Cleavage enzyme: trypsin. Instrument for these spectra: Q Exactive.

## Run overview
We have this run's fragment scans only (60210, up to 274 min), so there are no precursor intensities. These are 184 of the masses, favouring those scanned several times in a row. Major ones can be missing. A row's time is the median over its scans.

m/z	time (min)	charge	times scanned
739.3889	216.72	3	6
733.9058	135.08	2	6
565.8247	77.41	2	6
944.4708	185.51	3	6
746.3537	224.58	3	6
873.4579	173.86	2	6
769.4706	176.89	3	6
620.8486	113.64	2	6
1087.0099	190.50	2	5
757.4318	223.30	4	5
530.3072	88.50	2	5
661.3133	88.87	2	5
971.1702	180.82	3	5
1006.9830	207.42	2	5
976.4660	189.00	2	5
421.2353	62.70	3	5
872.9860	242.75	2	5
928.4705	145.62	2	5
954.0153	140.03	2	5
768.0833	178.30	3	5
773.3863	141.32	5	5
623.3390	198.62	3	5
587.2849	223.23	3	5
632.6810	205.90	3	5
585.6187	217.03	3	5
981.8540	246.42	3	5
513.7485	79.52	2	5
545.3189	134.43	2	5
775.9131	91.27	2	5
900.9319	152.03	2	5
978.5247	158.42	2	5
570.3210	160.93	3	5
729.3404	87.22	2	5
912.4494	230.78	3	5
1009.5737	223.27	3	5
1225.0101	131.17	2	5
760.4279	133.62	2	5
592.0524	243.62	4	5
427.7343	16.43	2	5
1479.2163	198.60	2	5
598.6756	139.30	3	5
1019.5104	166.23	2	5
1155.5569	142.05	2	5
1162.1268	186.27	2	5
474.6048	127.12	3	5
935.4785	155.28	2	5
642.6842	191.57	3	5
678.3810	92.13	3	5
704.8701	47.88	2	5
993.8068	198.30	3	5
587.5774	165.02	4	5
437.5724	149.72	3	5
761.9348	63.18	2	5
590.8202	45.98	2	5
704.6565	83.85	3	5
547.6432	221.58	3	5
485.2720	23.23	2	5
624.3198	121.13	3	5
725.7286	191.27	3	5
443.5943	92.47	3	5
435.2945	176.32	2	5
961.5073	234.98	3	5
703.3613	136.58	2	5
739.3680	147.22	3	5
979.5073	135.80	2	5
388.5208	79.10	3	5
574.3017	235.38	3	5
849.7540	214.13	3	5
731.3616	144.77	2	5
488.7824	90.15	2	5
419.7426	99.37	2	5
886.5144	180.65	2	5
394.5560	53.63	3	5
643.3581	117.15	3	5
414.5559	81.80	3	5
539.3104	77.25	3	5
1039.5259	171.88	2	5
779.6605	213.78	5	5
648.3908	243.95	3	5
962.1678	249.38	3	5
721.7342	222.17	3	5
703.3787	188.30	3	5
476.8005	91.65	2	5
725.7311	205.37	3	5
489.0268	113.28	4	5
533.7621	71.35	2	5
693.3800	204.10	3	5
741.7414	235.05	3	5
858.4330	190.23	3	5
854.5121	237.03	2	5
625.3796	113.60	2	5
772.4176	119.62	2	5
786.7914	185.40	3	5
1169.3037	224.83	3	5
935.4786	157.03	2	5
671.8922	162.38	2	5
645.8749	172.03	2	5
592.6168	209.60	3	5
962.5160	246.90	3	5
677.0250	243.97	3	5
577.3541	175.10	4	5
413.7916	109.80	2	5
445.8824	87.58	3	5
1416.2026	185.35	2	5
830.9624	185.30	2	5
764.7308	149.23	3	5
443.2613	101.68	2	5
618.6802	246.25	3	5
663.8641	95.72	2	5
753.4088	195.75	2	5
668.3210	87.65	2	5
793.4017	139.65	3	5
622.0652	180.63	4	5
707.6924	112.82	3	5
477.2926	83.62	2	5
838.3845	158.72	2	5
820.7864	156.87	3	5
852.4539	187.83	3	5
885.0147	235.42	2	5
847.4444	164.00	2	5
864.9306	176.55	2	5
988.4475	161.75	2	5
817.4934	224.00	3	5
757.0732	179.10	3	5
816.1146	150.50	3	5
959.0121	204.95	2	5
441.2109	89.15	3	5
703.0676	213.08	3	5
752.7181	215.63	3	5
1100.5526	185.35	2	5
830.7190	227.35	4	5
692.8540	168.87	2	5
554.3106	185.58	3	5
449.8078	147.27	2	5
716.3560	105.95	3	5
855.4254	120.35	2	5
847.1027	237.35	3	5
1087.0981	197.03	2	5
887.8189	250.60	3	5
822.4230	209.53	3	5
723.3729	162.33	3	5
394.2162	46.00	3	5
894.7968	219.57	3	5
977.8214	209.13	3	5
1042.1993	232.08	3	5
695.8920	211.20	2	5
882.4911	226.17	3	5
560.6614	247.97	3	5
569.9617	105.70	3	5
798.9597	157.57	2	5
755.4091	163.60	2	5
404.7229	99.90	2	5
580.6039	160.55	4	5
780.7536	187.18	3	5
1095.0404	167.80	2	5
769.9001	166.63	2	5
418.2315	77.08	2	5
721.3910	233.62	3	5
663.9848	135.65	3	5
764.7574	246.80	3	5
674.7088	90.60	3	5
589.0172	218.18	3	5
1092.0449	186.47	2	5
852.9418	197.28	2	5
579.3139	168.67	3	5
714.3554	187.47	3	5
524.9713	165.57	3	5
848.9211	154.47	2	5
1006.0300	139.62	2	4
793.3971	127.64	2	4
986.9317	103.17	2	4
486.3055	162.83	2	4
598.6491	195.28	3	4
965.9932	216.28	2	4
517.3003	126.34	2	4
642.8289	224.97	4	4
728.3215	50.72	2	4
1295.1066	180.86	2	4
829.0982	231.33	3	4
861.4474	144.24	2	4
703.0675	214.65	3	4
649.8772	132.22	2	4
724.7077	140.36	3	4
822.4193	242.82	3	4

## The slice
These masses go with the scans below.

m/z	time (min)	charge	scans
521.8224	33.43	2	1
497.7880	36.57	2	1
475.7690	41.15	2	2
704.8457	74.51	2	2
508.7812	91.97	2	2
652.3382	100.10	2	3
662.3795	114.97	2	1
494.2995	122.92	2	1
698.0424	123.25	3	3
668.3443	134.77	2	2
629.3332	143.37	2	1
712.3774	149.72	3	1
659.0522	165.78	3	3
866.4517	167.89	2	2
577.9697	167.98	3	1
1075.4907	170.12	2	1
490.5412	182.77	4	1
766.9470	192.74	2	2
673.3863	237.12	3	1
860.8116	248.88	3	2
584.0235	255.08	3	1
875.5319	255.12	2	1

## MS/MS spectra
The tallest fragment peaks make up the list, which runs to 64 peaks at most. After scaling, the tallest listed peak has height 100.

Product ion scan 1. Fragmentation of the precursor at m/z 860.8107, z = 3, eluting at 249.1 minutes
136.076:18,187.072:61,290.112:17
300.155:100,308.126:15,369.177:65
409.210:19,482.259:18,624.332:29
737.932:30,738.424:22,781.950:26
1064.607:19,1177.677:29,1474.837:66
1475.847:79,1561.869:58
Match: DALLSLGYSVSPTVLDLLVSKFDK - 0.90
Labelled peaks: 136.08 imm. Y, 187.07 b2, 290.11 int(GYS-H2O), 300.16 b3, 308.13 int(GYS), 409.21 y3, 482.26 b5-H2O, 624.33 y5, 737.93 y13++, 1064.61 y9, 1177.68 y10, 1474.84 y13, 1475.85 y13 iso1, 1561.87 y14

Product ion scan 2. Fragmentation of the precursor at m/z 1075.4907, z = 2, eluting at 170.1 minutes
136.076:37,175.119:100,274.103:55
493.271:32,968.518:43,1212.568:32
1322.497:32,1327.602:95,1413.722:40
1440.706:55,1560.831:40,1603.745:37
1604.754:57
Match: TGDLC(+57.02)YIDEDGYLFVVDR - 0.90
Labelled peaks: 136.08 imm. Y, 175.12 y1, 274.10 b3, 968.52 y8, 1212.57 y10, 1327.60 y11, 1440.71 y12, 1603.75 y13, 1604.75 y13 iso1

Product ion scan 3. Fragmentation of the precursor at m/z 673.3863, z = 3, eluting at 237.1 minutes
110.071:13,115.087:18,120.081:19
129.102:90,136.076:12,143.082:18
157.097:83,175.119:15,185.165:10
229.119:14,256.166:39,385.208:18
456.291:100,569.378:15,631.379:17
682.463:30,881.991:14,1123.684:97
Match: (+43.01)-LVELLM(+15.99)HPSASVLIPALR - 0.35
Labelled peaks: 110.07 imm. H, 129.10 a1, 157.10 b1, 175.12 y1, 229.12 int(VE), 256.17 b2, 385.21 b3, 456.29 y4, 569.38 y5, 682.46 y6, 881.99 y16++, 1123.68 y11

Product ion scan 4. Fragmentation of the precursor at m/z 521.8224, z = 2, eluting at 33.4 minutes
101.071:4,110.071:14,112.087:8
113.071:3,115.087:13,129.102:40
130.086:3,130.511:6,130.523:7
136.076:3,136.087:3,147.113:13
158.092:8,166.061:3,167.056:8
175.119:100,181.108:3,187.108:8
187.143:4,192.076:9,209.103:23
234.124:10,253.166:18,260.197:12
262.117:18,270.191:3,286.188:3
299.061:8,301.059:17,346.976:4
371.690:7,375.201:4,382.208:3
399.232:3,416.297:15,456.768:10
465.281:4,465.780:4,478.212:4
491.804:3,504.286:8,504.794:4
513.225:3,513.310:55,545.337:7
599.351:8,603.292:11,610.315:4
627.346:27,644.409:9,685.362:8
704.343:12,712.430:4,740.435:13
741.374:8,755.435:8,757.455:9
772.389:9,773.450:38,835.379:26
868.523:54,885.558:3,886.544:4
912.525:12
Match: IREVELKR - 0.98
Labelled peaks: 112.09 imm. R-NH3, 158.09 y1-NH3, 175.12 y1, 253.17 b2-NH3, 270.19 b2, 286.19 y2-NH3, 382.21 b3-NH3, 399.23 b3, 416.30 y3, 456.77 y7-NH3++, 465.28 y7++, 465.78 y7++ iso1, 513.31 prec-NH3++, 545.34 y4, 599.35 a5, 610.32 b5-NH3, 627.35 b5, 644.41 y5, 712.43 a6, 740.44 b6, 755.44 y6-H2O, 773.45 y6, 868.52 b7, 912.53 y7-NH3

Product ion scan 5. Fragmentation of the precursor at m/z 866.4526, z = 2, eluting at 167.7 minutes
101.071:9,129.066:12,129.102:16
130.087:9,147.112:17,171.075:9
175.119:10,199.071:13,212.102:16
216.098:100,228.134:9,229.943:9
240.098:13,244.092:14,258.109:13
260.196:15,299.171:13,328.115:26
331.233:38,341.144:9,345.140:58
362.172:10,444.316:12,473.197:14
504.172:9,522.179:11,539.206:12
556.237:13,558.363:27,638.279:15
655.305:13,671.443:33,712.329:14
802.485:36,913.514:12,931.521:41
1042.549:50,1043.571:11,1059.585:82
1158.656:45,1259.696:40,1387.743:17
Match: TNEQTVQEMLNLAIK - 0.99
Labelled peaks: 101.07 imm. Q, 129.10 y1-H2O, 130.09 y1-NH3, 147.11 y1, 199.07 b2-NH3, 216.10 b2, 228.13 int(VQ), 240.10 int(EQ-H2O), 244.09 int(NE), 258.11 int(EQ), 260.20 y2, 299.17 int(NLA), 328.12 b3-NH3, 331.23 y3, 345.14 b3, 444.32 y4, 473.20 b4, 556.24 b5-H2O, 558.36 y5, 655.31 b6-H2O, 671.44 y6, 802.49 y7, 913.51 y8-H2O, 931.52 y8, 1042.55 y9-NH3, 1059.59 y9, 1158.66 y10, 1259.70 y11, 1387.74 y12

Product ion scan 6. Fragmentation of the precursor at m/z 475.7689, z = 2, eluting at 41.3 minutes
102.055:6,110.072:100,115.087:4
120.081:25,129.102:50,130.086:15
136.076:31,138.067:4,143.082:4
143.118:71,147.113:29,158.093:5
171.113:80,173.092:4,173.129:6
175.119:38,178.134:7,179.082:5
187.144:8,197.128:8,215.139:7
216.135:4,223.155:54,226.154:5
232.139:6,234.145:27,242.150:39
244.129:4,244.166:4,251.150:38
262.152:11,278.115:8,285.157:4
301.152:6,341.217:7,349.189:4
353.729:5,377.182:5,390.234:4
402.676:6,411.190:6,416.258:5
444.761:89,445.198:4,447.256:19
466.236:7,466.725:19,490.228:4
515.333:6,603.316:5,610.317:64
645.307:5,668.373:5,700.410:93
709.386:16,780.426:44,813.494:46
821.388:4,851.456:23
Match: VAAVYGGVSK - 0.99
Labelled peaks: 129.10 y1-H2O, 130.09 y1-NH3, 136.08 imm. Y, 143.12 a2, 147.11 y1, 171.11 b2, 216.14 y2-H2O, 234.15 y2, 242.15 b3, 244.13 int(GVS), 278.12 int(YGG), 301.15 int(GGVS), 341.22 b4, 377.18 int(VYGG), 390.23 y4, 447.26 y5, 610.32 y6, 709.39 y7, 780.43 y8, 851.46 y9
Likely co-fragmented peptide: HLGQVAIGR, charge 2, m/z 475.78; its peaks: 175.12 y1, 232.14 y2, 251.15 b2, 416.26 y4, 515.33 y5, 700.41 y7, 813.49 y8

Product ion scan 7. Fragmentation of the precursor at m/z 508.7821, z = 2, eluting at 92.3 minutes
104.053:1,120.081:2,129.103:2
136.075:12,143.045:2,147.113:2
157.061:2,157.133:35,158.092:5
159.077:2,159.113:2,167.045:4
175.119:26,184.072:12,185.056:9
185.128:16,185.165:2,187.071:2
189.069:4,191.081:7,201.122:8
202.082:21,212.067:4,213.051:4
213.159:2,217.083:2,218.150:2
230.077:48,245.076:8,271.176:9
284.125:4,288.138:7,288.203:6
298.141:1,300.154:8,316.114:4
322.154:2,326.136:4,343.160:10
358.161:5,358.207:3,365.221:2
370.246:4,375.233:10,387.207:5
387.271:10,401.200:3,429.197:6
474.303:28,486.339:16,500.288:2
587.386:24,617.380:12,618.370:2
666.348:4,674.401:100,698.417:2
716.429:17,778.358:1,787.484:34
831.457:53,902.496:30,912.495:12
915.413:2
Match: NDIGMVVIR - 0.99
Labelled peaks: 104.05 imm. M, 158.09 y1-NH3, 175.12 y1, 185.17 int(VI-CO), 189.07 int(GM), 202.08 a2, 212.07 b2-H2O, 213.05 b2-NH3, 213.16 int(VI), 230.08 b2, 271.18 y2-NH3, 288.14 int(GMV), 288.20 y2, 326.14 b3-NH3, 343.16 b3, 370.25 y3-NH3, 387.21 int(GMVV), 387.27 y3, 486.34 y4, 617.38 y5, 674.40 y6, 787.48 y7

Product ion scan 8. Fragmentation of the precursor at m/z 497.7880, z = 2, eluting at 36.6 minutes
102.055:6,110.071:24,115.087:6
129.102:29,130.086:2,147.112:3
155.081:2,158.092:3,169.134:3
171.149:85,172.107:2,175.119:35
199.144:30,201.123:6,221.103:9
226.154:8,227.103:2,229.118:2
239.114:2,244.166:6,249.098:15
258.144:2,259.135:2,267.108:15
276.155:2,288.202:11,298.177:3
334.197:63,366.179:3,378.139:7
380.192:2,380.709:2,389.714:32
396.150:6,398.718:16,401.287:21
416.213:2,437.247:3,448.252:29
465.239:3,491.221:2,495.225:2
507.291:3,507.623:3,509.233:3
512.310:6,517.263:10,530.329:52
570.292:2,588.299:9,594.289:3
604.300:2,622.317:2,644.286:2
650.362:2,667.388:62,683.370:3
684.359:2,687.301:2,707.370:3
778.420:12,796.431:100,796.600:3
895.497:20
Match: VVEHEIIR - 0.99
Labelled peaks: 102.06 imm. E, 110.07 imm. H, 158.09 y1-NH3, 171.15 a2, 175.12 y1, 199.14 b2, 201.12 int(VE-CO), 229.12 int(VE), 239.11 int(EH-CO), 249.10 int(EH-H2O), 267.11 int(EH), 288.20 y2, 334.20 y5++, 366.18 int(VEH), 378.14 int(EHE-H2O), 380.19 int(HEI), 389.71 y6-H2O++, 396.15 int(EHE), 398.72 y6++, 401.29 y3, 448.25 y7++, 509.23 int(EHEI), 530.33 y4, 594.29 b5, 650.36 y5-NH3, 667.39 y5, 707.37 b6, 778.42 y6-H2O, 796.43 y6, 895.50 y7

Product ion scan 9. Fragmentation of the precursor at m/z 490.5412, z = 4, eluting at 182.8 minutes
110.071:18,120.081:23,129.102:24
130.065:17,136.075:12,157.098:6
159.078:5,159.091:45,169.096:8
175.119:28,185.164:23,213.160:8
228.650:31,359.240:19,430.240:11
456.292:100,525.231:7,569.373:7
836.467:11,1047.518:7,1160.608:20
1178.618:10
Match: LVELLMHPSASVLIPALR - 0.90
Labelled peaks: 110.07 imm. H, 169.10 int(PA), 175.12 y1, 185.16 a2, 213.16 b2, 228.65 y4++, 359.24 y3, 456.29 y4, 569.37 y5, 836.47 b7, 1160.61 b11-H2O, 1178.62 b11

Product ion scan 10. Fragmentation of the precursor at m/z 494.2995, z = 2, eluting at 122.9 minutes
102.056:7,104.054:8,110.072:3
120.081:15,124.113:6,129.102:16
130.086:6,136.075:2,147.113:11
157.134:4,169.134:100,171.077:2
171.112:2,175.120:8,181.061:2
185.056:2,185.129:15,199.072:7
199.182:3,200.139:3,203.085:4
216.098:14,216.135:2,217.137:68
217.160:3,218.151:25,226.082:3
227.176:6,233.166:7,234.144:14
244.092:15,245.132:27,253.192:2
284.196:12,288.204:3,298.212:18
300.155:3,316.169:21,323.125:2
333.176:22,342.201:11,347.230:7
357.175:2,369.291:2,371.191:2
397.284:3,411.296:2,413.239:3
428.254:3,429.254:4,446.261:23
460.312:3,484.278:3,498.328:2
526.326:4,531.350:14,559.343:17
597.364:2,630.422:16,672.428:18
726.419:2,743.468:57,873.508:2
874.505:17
Match: LMALILDAK - 0.99
Labelled peaks: 104.05 imm. M, 129.10 y1-H2O, 130.09 y1-NH3, 147.11 y1, 157.13 int(AL-CO), 185.13 int(AL), 199.18 int(LI-CO), 200.14 y2-H2O, 203.09 int(MA), 217.14 a2, 218.15 y2, 227.18 int(LI), 245.13 b2, 298.21 int(ALI), 300.16 int(LDA), 316.17 b3, 333.18 y3, 342.20 int(ILD), 411.30 int(ALIL), 413.24 int(ILDA), 428.25 y4-H2O, 429.25 b4, 446.26 y4, 559.34 y5, 672.43 y6, 743.47 y7, 874.51 y8
Likely co-fragmented peptide: NELVALLSK, charge 2, m/z 493.80; its peaks: 234.14 y2, 244.09 b2, 347.23 y3, 357.18 b3, 460.31 y4, 531.35 y5, 630.42 y6

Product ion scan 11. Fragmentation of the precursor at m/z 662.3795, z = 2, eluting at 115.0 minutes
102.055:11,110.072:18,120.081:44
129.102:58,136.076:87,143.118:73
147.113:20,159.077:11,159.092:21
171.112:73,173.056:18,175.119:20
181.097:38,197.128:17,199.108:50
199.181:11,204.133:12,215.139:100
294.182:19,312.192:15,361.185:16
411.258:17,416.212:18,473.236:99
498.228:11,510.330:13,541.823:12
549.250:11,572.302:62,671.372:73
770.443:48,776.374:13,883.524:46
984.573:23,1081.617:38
Match: EIPTLVVVGPDGK - 0.99
Labelled peaks: 102.06 a1, 129.10 y1-H2O, 147.11 y1, 171.11 int(PT-CO), 173.06 int(DG), 181.10 int(PT-H2O), 199.11 int(PT), 204.13 y2, 215.14 a2, 312.19 a3, 411.26 int(PTLV), 416.21 y4, 473.24 y5, 510.33 int(PTLVV), 572.30 y6, 671.37 y7, 770.44 y8, 883.52 y9, 984.57 y10, 1081.62 y11

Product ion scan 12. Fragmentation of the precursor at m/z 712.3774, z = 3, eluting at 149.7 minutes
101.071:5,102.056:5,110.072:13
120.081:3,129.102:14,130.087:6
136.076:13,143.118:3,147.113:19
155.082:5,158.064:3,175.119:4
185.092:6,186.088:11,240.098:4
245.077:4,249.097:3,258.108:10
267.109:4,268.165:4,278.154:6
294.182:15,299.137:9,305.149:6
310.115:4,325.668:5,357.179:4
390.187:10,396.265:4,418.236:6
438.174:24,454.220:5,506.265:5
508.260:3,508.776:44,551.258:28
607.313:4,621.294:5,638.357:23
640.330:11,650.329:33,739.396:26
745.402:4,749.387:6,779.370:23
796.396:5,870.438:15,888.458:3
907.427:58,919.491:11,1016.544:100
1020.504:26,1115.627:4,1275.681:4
Match: (+43.01)-EHQIVEQLVPGLKDEVMK - 0.90
Labelled peaks: 101.07 imm. Q, 102.06 imm. E, 110.07 imm. H, 129.10 y1-H2O, 130.09 y1-NH3, 147.11 y1, 155.08 int(PG), 240.10 int(EQ-H2O), 245.08 int(DE), 258.11 int(EQ), 268.17 int(PGL), 278.15 y2, 310.12 b2, 325.67 b5++, 357.18 int(VEQ), 390.19 b6++, 438.17 b3, 454.22 b7++, 506.27 y4, 508.78 y9++, 551.26 b4, 621.29 y5, 640.33 int(PGLKDE), 650.33 b5, 749.39 y6, 779.37 b6, 907.43 b7, 919.49 y8, 1016.54 y9, 1020.50 b8, 1115.63 y10

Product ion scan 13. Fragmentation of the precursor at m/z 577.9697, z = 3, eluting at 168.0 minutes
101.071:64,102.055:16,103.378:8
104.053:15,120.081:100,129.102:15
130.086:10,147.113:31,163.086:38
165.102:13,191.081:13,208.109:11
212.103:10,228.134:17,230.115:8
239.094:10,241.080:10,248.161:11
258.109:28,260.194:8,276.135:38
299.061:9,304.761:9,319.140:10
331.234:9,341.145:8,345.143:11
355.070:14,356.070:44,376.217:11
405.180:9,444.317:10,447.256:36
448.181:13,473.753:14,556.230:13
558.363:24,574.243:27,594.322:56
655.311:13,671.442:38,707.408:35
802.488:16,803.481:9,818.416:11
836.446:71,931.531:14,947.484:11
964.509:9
The same neutral mass as scan 5, in a different charge state and at about the same time. The peaks in common include that scan's y1, y2, y3, y4, y5, y6, y7 and y8.
Match: TNEQTVQEMLNLAIK - 0.99
Labelled peaks: 101.07 imm. Q, 102.06 imm. E, 104.05 imm. M, 129.10 y1-H2O, 130.09 y1-NH3, 147.11 y1, 260.19 y2, 331.23 y3, 345.14 b3, 444.32 y4, 556.23 b5-H2O, 558.36 y5, 574.24 b5, 655.31 b6-H2O, 671.44 y6, 802.49 y7, 931.53 y8

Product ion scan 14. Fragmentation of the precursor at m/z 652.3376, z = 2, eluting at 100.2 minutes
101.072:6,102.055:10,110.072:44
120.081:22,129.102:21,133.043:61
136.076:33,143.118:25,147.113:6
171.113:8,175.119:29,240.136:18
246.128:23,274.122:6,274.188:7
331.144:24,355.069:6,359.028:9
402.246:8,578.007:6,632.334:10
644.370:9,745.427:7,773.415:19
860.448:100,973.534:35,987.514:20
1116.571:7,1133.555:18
Match: GLC(+57.02)LSEEQIVR - 0.99
Labelled peaks: 101.07 imm. Q, 102.06 imm. E, 133.04 imm. C(cam), 143.12 a2, 171.11 b2, 175.12 y1, 246.13 int(LC(+57.02)-CO), 274.12 int(LC(+57.02)), 274.19 y2, 331.14 b3, 644.37 y5, 773.42 y6, 860.45 y7, 973.53 y8, 1133.56 y9

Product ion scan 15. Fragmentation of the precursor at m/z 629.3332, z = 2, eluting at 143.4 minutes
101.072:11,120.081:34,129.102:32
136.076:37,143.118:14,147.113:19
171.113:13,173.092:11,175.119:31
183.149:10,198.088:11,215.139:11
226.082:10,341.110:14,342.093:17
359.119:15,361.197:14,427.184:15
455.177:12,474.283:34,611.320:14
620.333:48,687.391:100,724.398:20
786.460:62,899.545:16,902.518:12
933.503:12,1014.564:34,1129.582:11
Match: QDDLVNVIWR - 0.99
Labelled peaks: 101.07 a1, 175.12 y1, 226.08 b2-H2O, 341.11 b3-H2O, 342.09 b3-NH3, 359.12 b3, 361.20 y2, 455.18 b4-NH3, 474.28 y3, 620.33 prec-H2O++, 687.39 y5, 786.46 y6, 899.55 y7, 1014.56 y8, 1129.58 y9

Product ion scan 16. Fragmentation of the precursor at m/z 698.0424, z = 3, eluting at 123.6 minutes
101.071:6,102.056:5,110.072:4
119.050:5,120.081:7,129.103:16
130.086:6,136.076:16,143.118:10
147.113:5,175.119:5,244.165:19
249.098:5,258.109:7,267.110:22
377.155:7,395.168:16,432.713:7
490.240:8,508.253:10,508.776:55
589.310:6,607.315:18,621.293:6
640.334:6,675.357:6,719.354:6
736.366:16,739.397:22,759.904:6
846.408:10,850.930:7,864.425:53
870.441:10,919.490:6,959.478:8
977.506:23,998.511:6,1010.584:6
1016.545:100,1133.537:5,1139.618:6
Against scan 12, this peptide measures about 43.00 Da lighter. Recurring here: scan 12's y1, y5, y8, y9 and y9++. Moved by the same mass: that scan's b2 to 267.11, b3 to 395.17, b4 to 508.25, b5 to 607.32, b6 to 736.37.
Match: EHQIVEQLVPGLKDEVMK - 0.99
Labelled peaks: 101.07 imm. Q, 102.06 a1, 110.07 imm. H, 129.10 y1-H2O, 130.09 y1-NH3, 147.11 y1, 249.10 b2-H2O, 258.11 int(EQ), 267.11 b2, 377.16 b3-H2O, 395.17 b3, 432.71 b7++, 490.24 b4-H2O, 508.25 b4, 508.78 y9++, 589.31 b5-H2O, 607.32 b5, 621.29 y5, 640.33 int(PGLKDE), 736.37 b6, 846.41 b7-H2O, 864.43 b7, 919.49 y8, 977.51 b8, 1016.55 y9

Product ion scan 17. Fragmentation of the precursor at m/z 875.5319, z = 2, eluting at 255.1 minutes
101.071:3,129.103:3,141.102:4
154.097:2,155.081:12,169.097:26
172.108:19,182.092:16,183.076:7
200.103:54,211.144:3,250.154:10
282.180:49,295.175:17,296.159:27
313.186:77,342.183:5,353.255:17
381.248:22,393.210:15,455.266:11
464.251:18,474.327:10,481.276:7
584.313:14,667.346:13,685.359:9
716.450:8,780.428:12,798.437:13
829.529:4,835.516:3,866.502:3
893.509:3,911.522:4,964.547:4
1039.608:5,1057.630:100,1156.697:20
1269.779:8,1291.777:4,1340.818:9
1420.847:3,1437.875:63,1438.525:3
Match: QALPALVPMLLETLLK - 0.99
Labelled peaks: 101.07 a1, 129.10 y1-H2O, 141.10 int(PA-CO), 169.10 int(PA), 172.11 a2, 182.09 b2-H2O, 183.08 b2-NH3, 200.10 b2, 211.14 int(LP), 282.18 int(ALP), 295.18 b3-H2O, 296.16 b3-NH3, 313.19 b3, 342.18 int(PML), 381.25 int(PALV), 393.21 b4-NH3, 455.27 int(PMLL), 464.25 b5-NH3, 474.33 y4, 481.28 b5, 584.31 int(PMLLE), 685.36 int(PMLLET), 716.45 y6, 1057.63 y9, 1156.70 y10, 1269.78 y11, 1340.82 y12, 1420.85 y13-NH3, 1437.88 y13

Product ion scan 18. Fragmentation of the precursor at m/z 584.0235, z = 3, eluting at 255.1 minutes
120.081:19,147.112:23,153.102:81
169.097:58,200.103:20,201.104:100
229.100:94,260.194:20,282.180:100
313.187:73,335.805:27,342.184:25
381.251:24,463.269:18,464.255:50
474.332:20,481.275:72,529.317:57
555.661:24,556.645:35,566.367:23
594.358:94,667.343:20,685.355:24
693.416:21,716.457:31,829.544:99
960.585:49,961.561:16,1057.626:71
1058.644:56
The same neutral mass as scan 17, in a different charge state and at about the same time. The peaks in common include scan 17's b2, b3, b5, y4, y6 and y9.
Match: QALPALVPMLLETLLK - 0.99
Labelled peaks: 147.11 y1, 169.10 int(PA), 200.10 b2, 201.10 int(PM-CO), 229.10 int(PM), 260.19 y2, 282.18 int(ALP), 313.19 b3, 342.18 int(PML), 381.25 int(PALV), 463.27 b5-H2O, 464.26 b5-NH3, 474.33 y4, 481.28 b5, 529.32 y9++, 566.37 a6, 594.36 b6, 685.36 int(PMLLET), 693.42 b7, 716.46 y6, 829.54 y7, 960.59 y8, 1057.63 y9

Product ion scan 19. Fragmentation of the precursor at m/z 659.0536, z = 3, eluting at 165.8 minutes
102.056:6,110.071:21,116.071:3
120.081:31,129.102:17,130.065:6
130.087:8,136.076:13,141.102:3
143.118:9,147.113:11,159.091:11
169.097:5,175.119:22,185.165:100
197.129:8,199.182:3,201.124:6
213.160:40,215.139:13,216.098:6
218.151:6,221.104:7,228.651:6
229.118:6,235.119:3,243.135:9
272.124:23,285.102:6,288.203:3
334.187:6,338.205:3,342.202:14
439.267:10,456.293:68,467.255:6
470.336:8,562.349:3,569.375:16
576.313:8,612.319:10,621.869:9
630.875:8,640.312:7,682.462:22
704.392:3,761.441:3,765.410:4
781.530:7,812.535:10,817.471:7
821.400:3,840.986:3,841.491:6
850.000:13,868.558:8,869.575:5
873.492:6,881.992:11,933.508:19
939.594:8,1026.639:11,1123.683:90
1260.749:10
Against scan 9, this peptide measures about 16.00 Da heavier. Shared peaks include scan 9's b2, y1, y4, y4++ and y5.
Match: LVELLM(+15.99)HPSASVLIPALR - 0.99
Labelled peaks: 102.06 imm. E, 110.07 imm. H, 141.10 int(PA-CO), 169.10 int(PA), 175.12 y1, 185.17 a2, 201.12 int(VE-CO), 213.16 b2, 215.14 int(EL-CO), 228.65 y4++, 229.12 int(VE), 235.12 int(HP), 243.14 int(EL), 285.10 int(M(+15.99)H), 288.20 y2, 342.20 b3, 439.27 y4-NH3, 456.29 y4, 562.35 y11++, 569.38 y5, 621.87 y12-H2O++, 630.88 y12++, 682.46 y6, 704.39 y13++, 781.53 y7, 817.47 y15++, 850.00 y16-CH4SO++, 868.56 y8, 873.49 y16-NH3++, 881.99 y16++, 939.59 y9, 1026.64 y10, 1123.68 y11, 1260.75 y12

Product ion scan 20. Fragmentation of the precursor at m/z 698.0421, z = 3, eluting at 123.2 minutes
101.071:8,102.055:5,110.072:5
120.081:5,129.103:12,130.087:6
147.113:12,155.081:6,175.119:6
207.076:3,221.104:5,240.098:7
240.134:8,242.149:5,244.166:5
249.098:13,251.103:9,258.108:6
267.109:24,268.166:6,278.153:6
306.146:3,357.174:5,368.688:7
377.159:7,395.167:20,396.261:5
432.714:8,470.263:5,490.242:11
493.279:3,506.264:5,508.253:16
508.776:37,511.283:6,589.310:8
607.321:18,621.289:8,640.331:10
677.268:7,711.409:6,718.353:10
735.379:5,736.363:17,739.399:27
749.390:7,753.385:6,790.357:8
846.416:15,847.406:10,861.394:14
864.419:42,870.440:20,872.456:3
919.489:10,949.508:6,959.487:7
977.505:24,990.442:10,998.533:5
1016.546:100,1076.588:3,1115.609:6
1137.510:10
Same precursor as scan 16 and at about the same time. The peaks in common include scan 16's b7, b7++, b8, y1, y5, y8, y9 and y9++.
Match: EHQIVEQLVPGLKDEVMK - 0.99
Labelled peaks: 101.07 imm. Q, 102.06 a1, 110.07 imm. H, 129.10 y1-H2O, 130.09 y1-NH3, 147.11 y1, 155.08 int(PG), 240.10 int(EQ-H2O), 242.15 int(QI), 249.10 b2-H2O, 258.11 int(EQ), 267.11 b2, 268.17 int(PGL), 278.15 y2, 357.17 int(VEQ), 368.69 b6++, 377.16 b3-H2O, 395.17 b3, 396.26 int(PGLK), 432.71 b7++, 470.26 int(QIVE), 490.24 b4-H2O, 506.26 y4, 508.25 b4, 508.78 y9++, 589.31 b5-H2O, 607.32 b5, 621.29 y5, 640.33 int(PGLKDE), 718.35 b6-H2O, 736.36 b6, 749.39 y6, 846.42 b7-H2O, 847.41 b7-NH3, 864.42 b7, 919.49 y8, 949.51 a8, 959.49 b8-H2O, 977.51 b8, 998.53 y9-H2O, 1016.55 y9, 1076.59 b9, 1115.61 y10

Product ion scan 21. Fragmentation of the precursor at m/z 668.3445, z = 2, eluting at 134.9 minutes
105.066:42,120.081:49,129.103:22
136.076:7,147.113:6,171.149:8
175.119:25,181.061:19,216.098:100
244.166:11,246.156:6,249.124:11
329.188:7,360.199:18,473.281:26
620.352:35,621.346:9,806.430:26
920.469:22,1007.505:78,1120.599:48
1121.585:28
Match: SQISNWFINAR - 0.99
Labelled peaks: 120.08 imm. F, 175.12 y1, 216.10 b2, 246.16 y2, 360.20 y3, 473.28 y4, 620.35 y5, 806.43 y6, 920.47 y7, 1007.51 y8, 1120.60 y9

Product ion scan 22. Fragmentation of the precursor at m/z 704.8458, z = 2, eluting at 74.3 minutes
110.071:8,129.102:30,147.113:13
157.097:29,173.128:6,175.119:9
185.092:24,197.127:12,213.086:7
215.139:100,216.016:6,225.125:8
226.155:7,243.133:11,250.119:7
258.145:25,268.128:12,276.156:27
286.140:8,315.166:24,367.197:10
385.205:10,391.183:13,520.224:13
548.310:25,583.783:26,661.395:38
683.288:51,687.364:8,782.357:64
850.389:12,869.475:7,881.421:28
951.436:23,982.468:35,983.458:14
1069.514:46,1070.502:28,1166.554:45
Match: EIPSTVVYEDEK - 0.99
Labelled peaks: 129.10 y1-H2O, 147.11 y1, 157.10 int(PS-CO), 185.09 int(PS), 215.14 a2, 225.13 b2-H2O, 243.13 b2, 258.15 y2-H2O, 268.13 int(PST-H2O), 276.16 y2, 286.14 int(PST), 391.18 y3, 520.22 y4, 583.78 y10++, 683.29 y5, 782.36 y6, 881.42 y7, 982.47 y8, 1069.51 y9, 1166.55 y10

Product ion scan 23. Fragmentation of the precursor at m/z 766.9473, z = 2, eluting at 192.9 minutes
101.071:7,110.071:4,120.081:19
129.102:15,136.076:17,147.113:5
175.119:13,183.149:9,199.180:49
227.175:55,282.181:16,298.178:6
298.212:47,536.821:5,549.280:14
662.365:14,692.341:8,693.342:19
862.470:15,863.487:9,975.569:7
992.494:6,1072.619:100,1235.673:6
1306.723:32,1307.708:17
Match: LIAYPLSLIGVSMR - 0.99
Labelled peaks: 136.08 imm. Y, 175.12 y1, 199.18 a2, 227.18 b2, 298.18 int(PLS), 298.21 b3, 536.82 y10++, 549.28 y5, 662.37 y6, 862.47 y8, 975.57 y9, 1072.62 y10, 1235.67 y11, 1306.72 y12

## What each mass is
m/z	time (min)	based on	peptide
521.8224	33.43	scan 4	IREVELKR
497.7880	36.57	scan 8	VVEHEIIR
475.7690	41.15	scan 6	VAAVYGGVSK
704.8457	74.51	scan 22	EIPSTVVYEDEK
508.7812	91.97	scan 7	NDIGMVVIR
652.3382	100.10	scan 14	GLC(+57.02)LSEEQIVR
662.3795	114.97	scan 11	EIPTLVVVGPDGK
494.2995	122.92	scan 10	LMALILDAK
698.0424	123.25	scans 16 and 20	EHQIVEQLVPGLKDEVMK
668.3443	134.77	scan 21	SQISNWFINAR
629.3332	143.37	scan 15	QDDLVNVIWR
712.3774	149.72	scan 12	(+43.01)-EHQIVEQLVPGLKDEVMK
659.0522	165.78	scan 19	LVELLM(+15.99)HPSASVLIPALR
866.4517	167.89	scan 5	TNEQTVQEMLNLAIK
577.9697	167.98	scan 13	TNEQTVQEMLNLAIK
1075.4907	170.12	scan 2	TGDLC(+57.02)YIDEDGYLFVVDR
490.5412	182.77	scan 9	LVELLMHPSASVLIPALR
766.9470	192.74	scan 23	LIAYPLSLIGVSMR
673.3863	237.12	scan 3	(+43.01)-LVELLM(+15.99)HPSASVLIPALR (only a guess)
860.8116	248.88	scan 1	DALLSLGYSVSPTVLDLLVSKFDK
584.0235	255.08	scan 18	QALPALVPMLLETLLK
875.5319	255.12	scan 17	QALPALVPMLLETLLK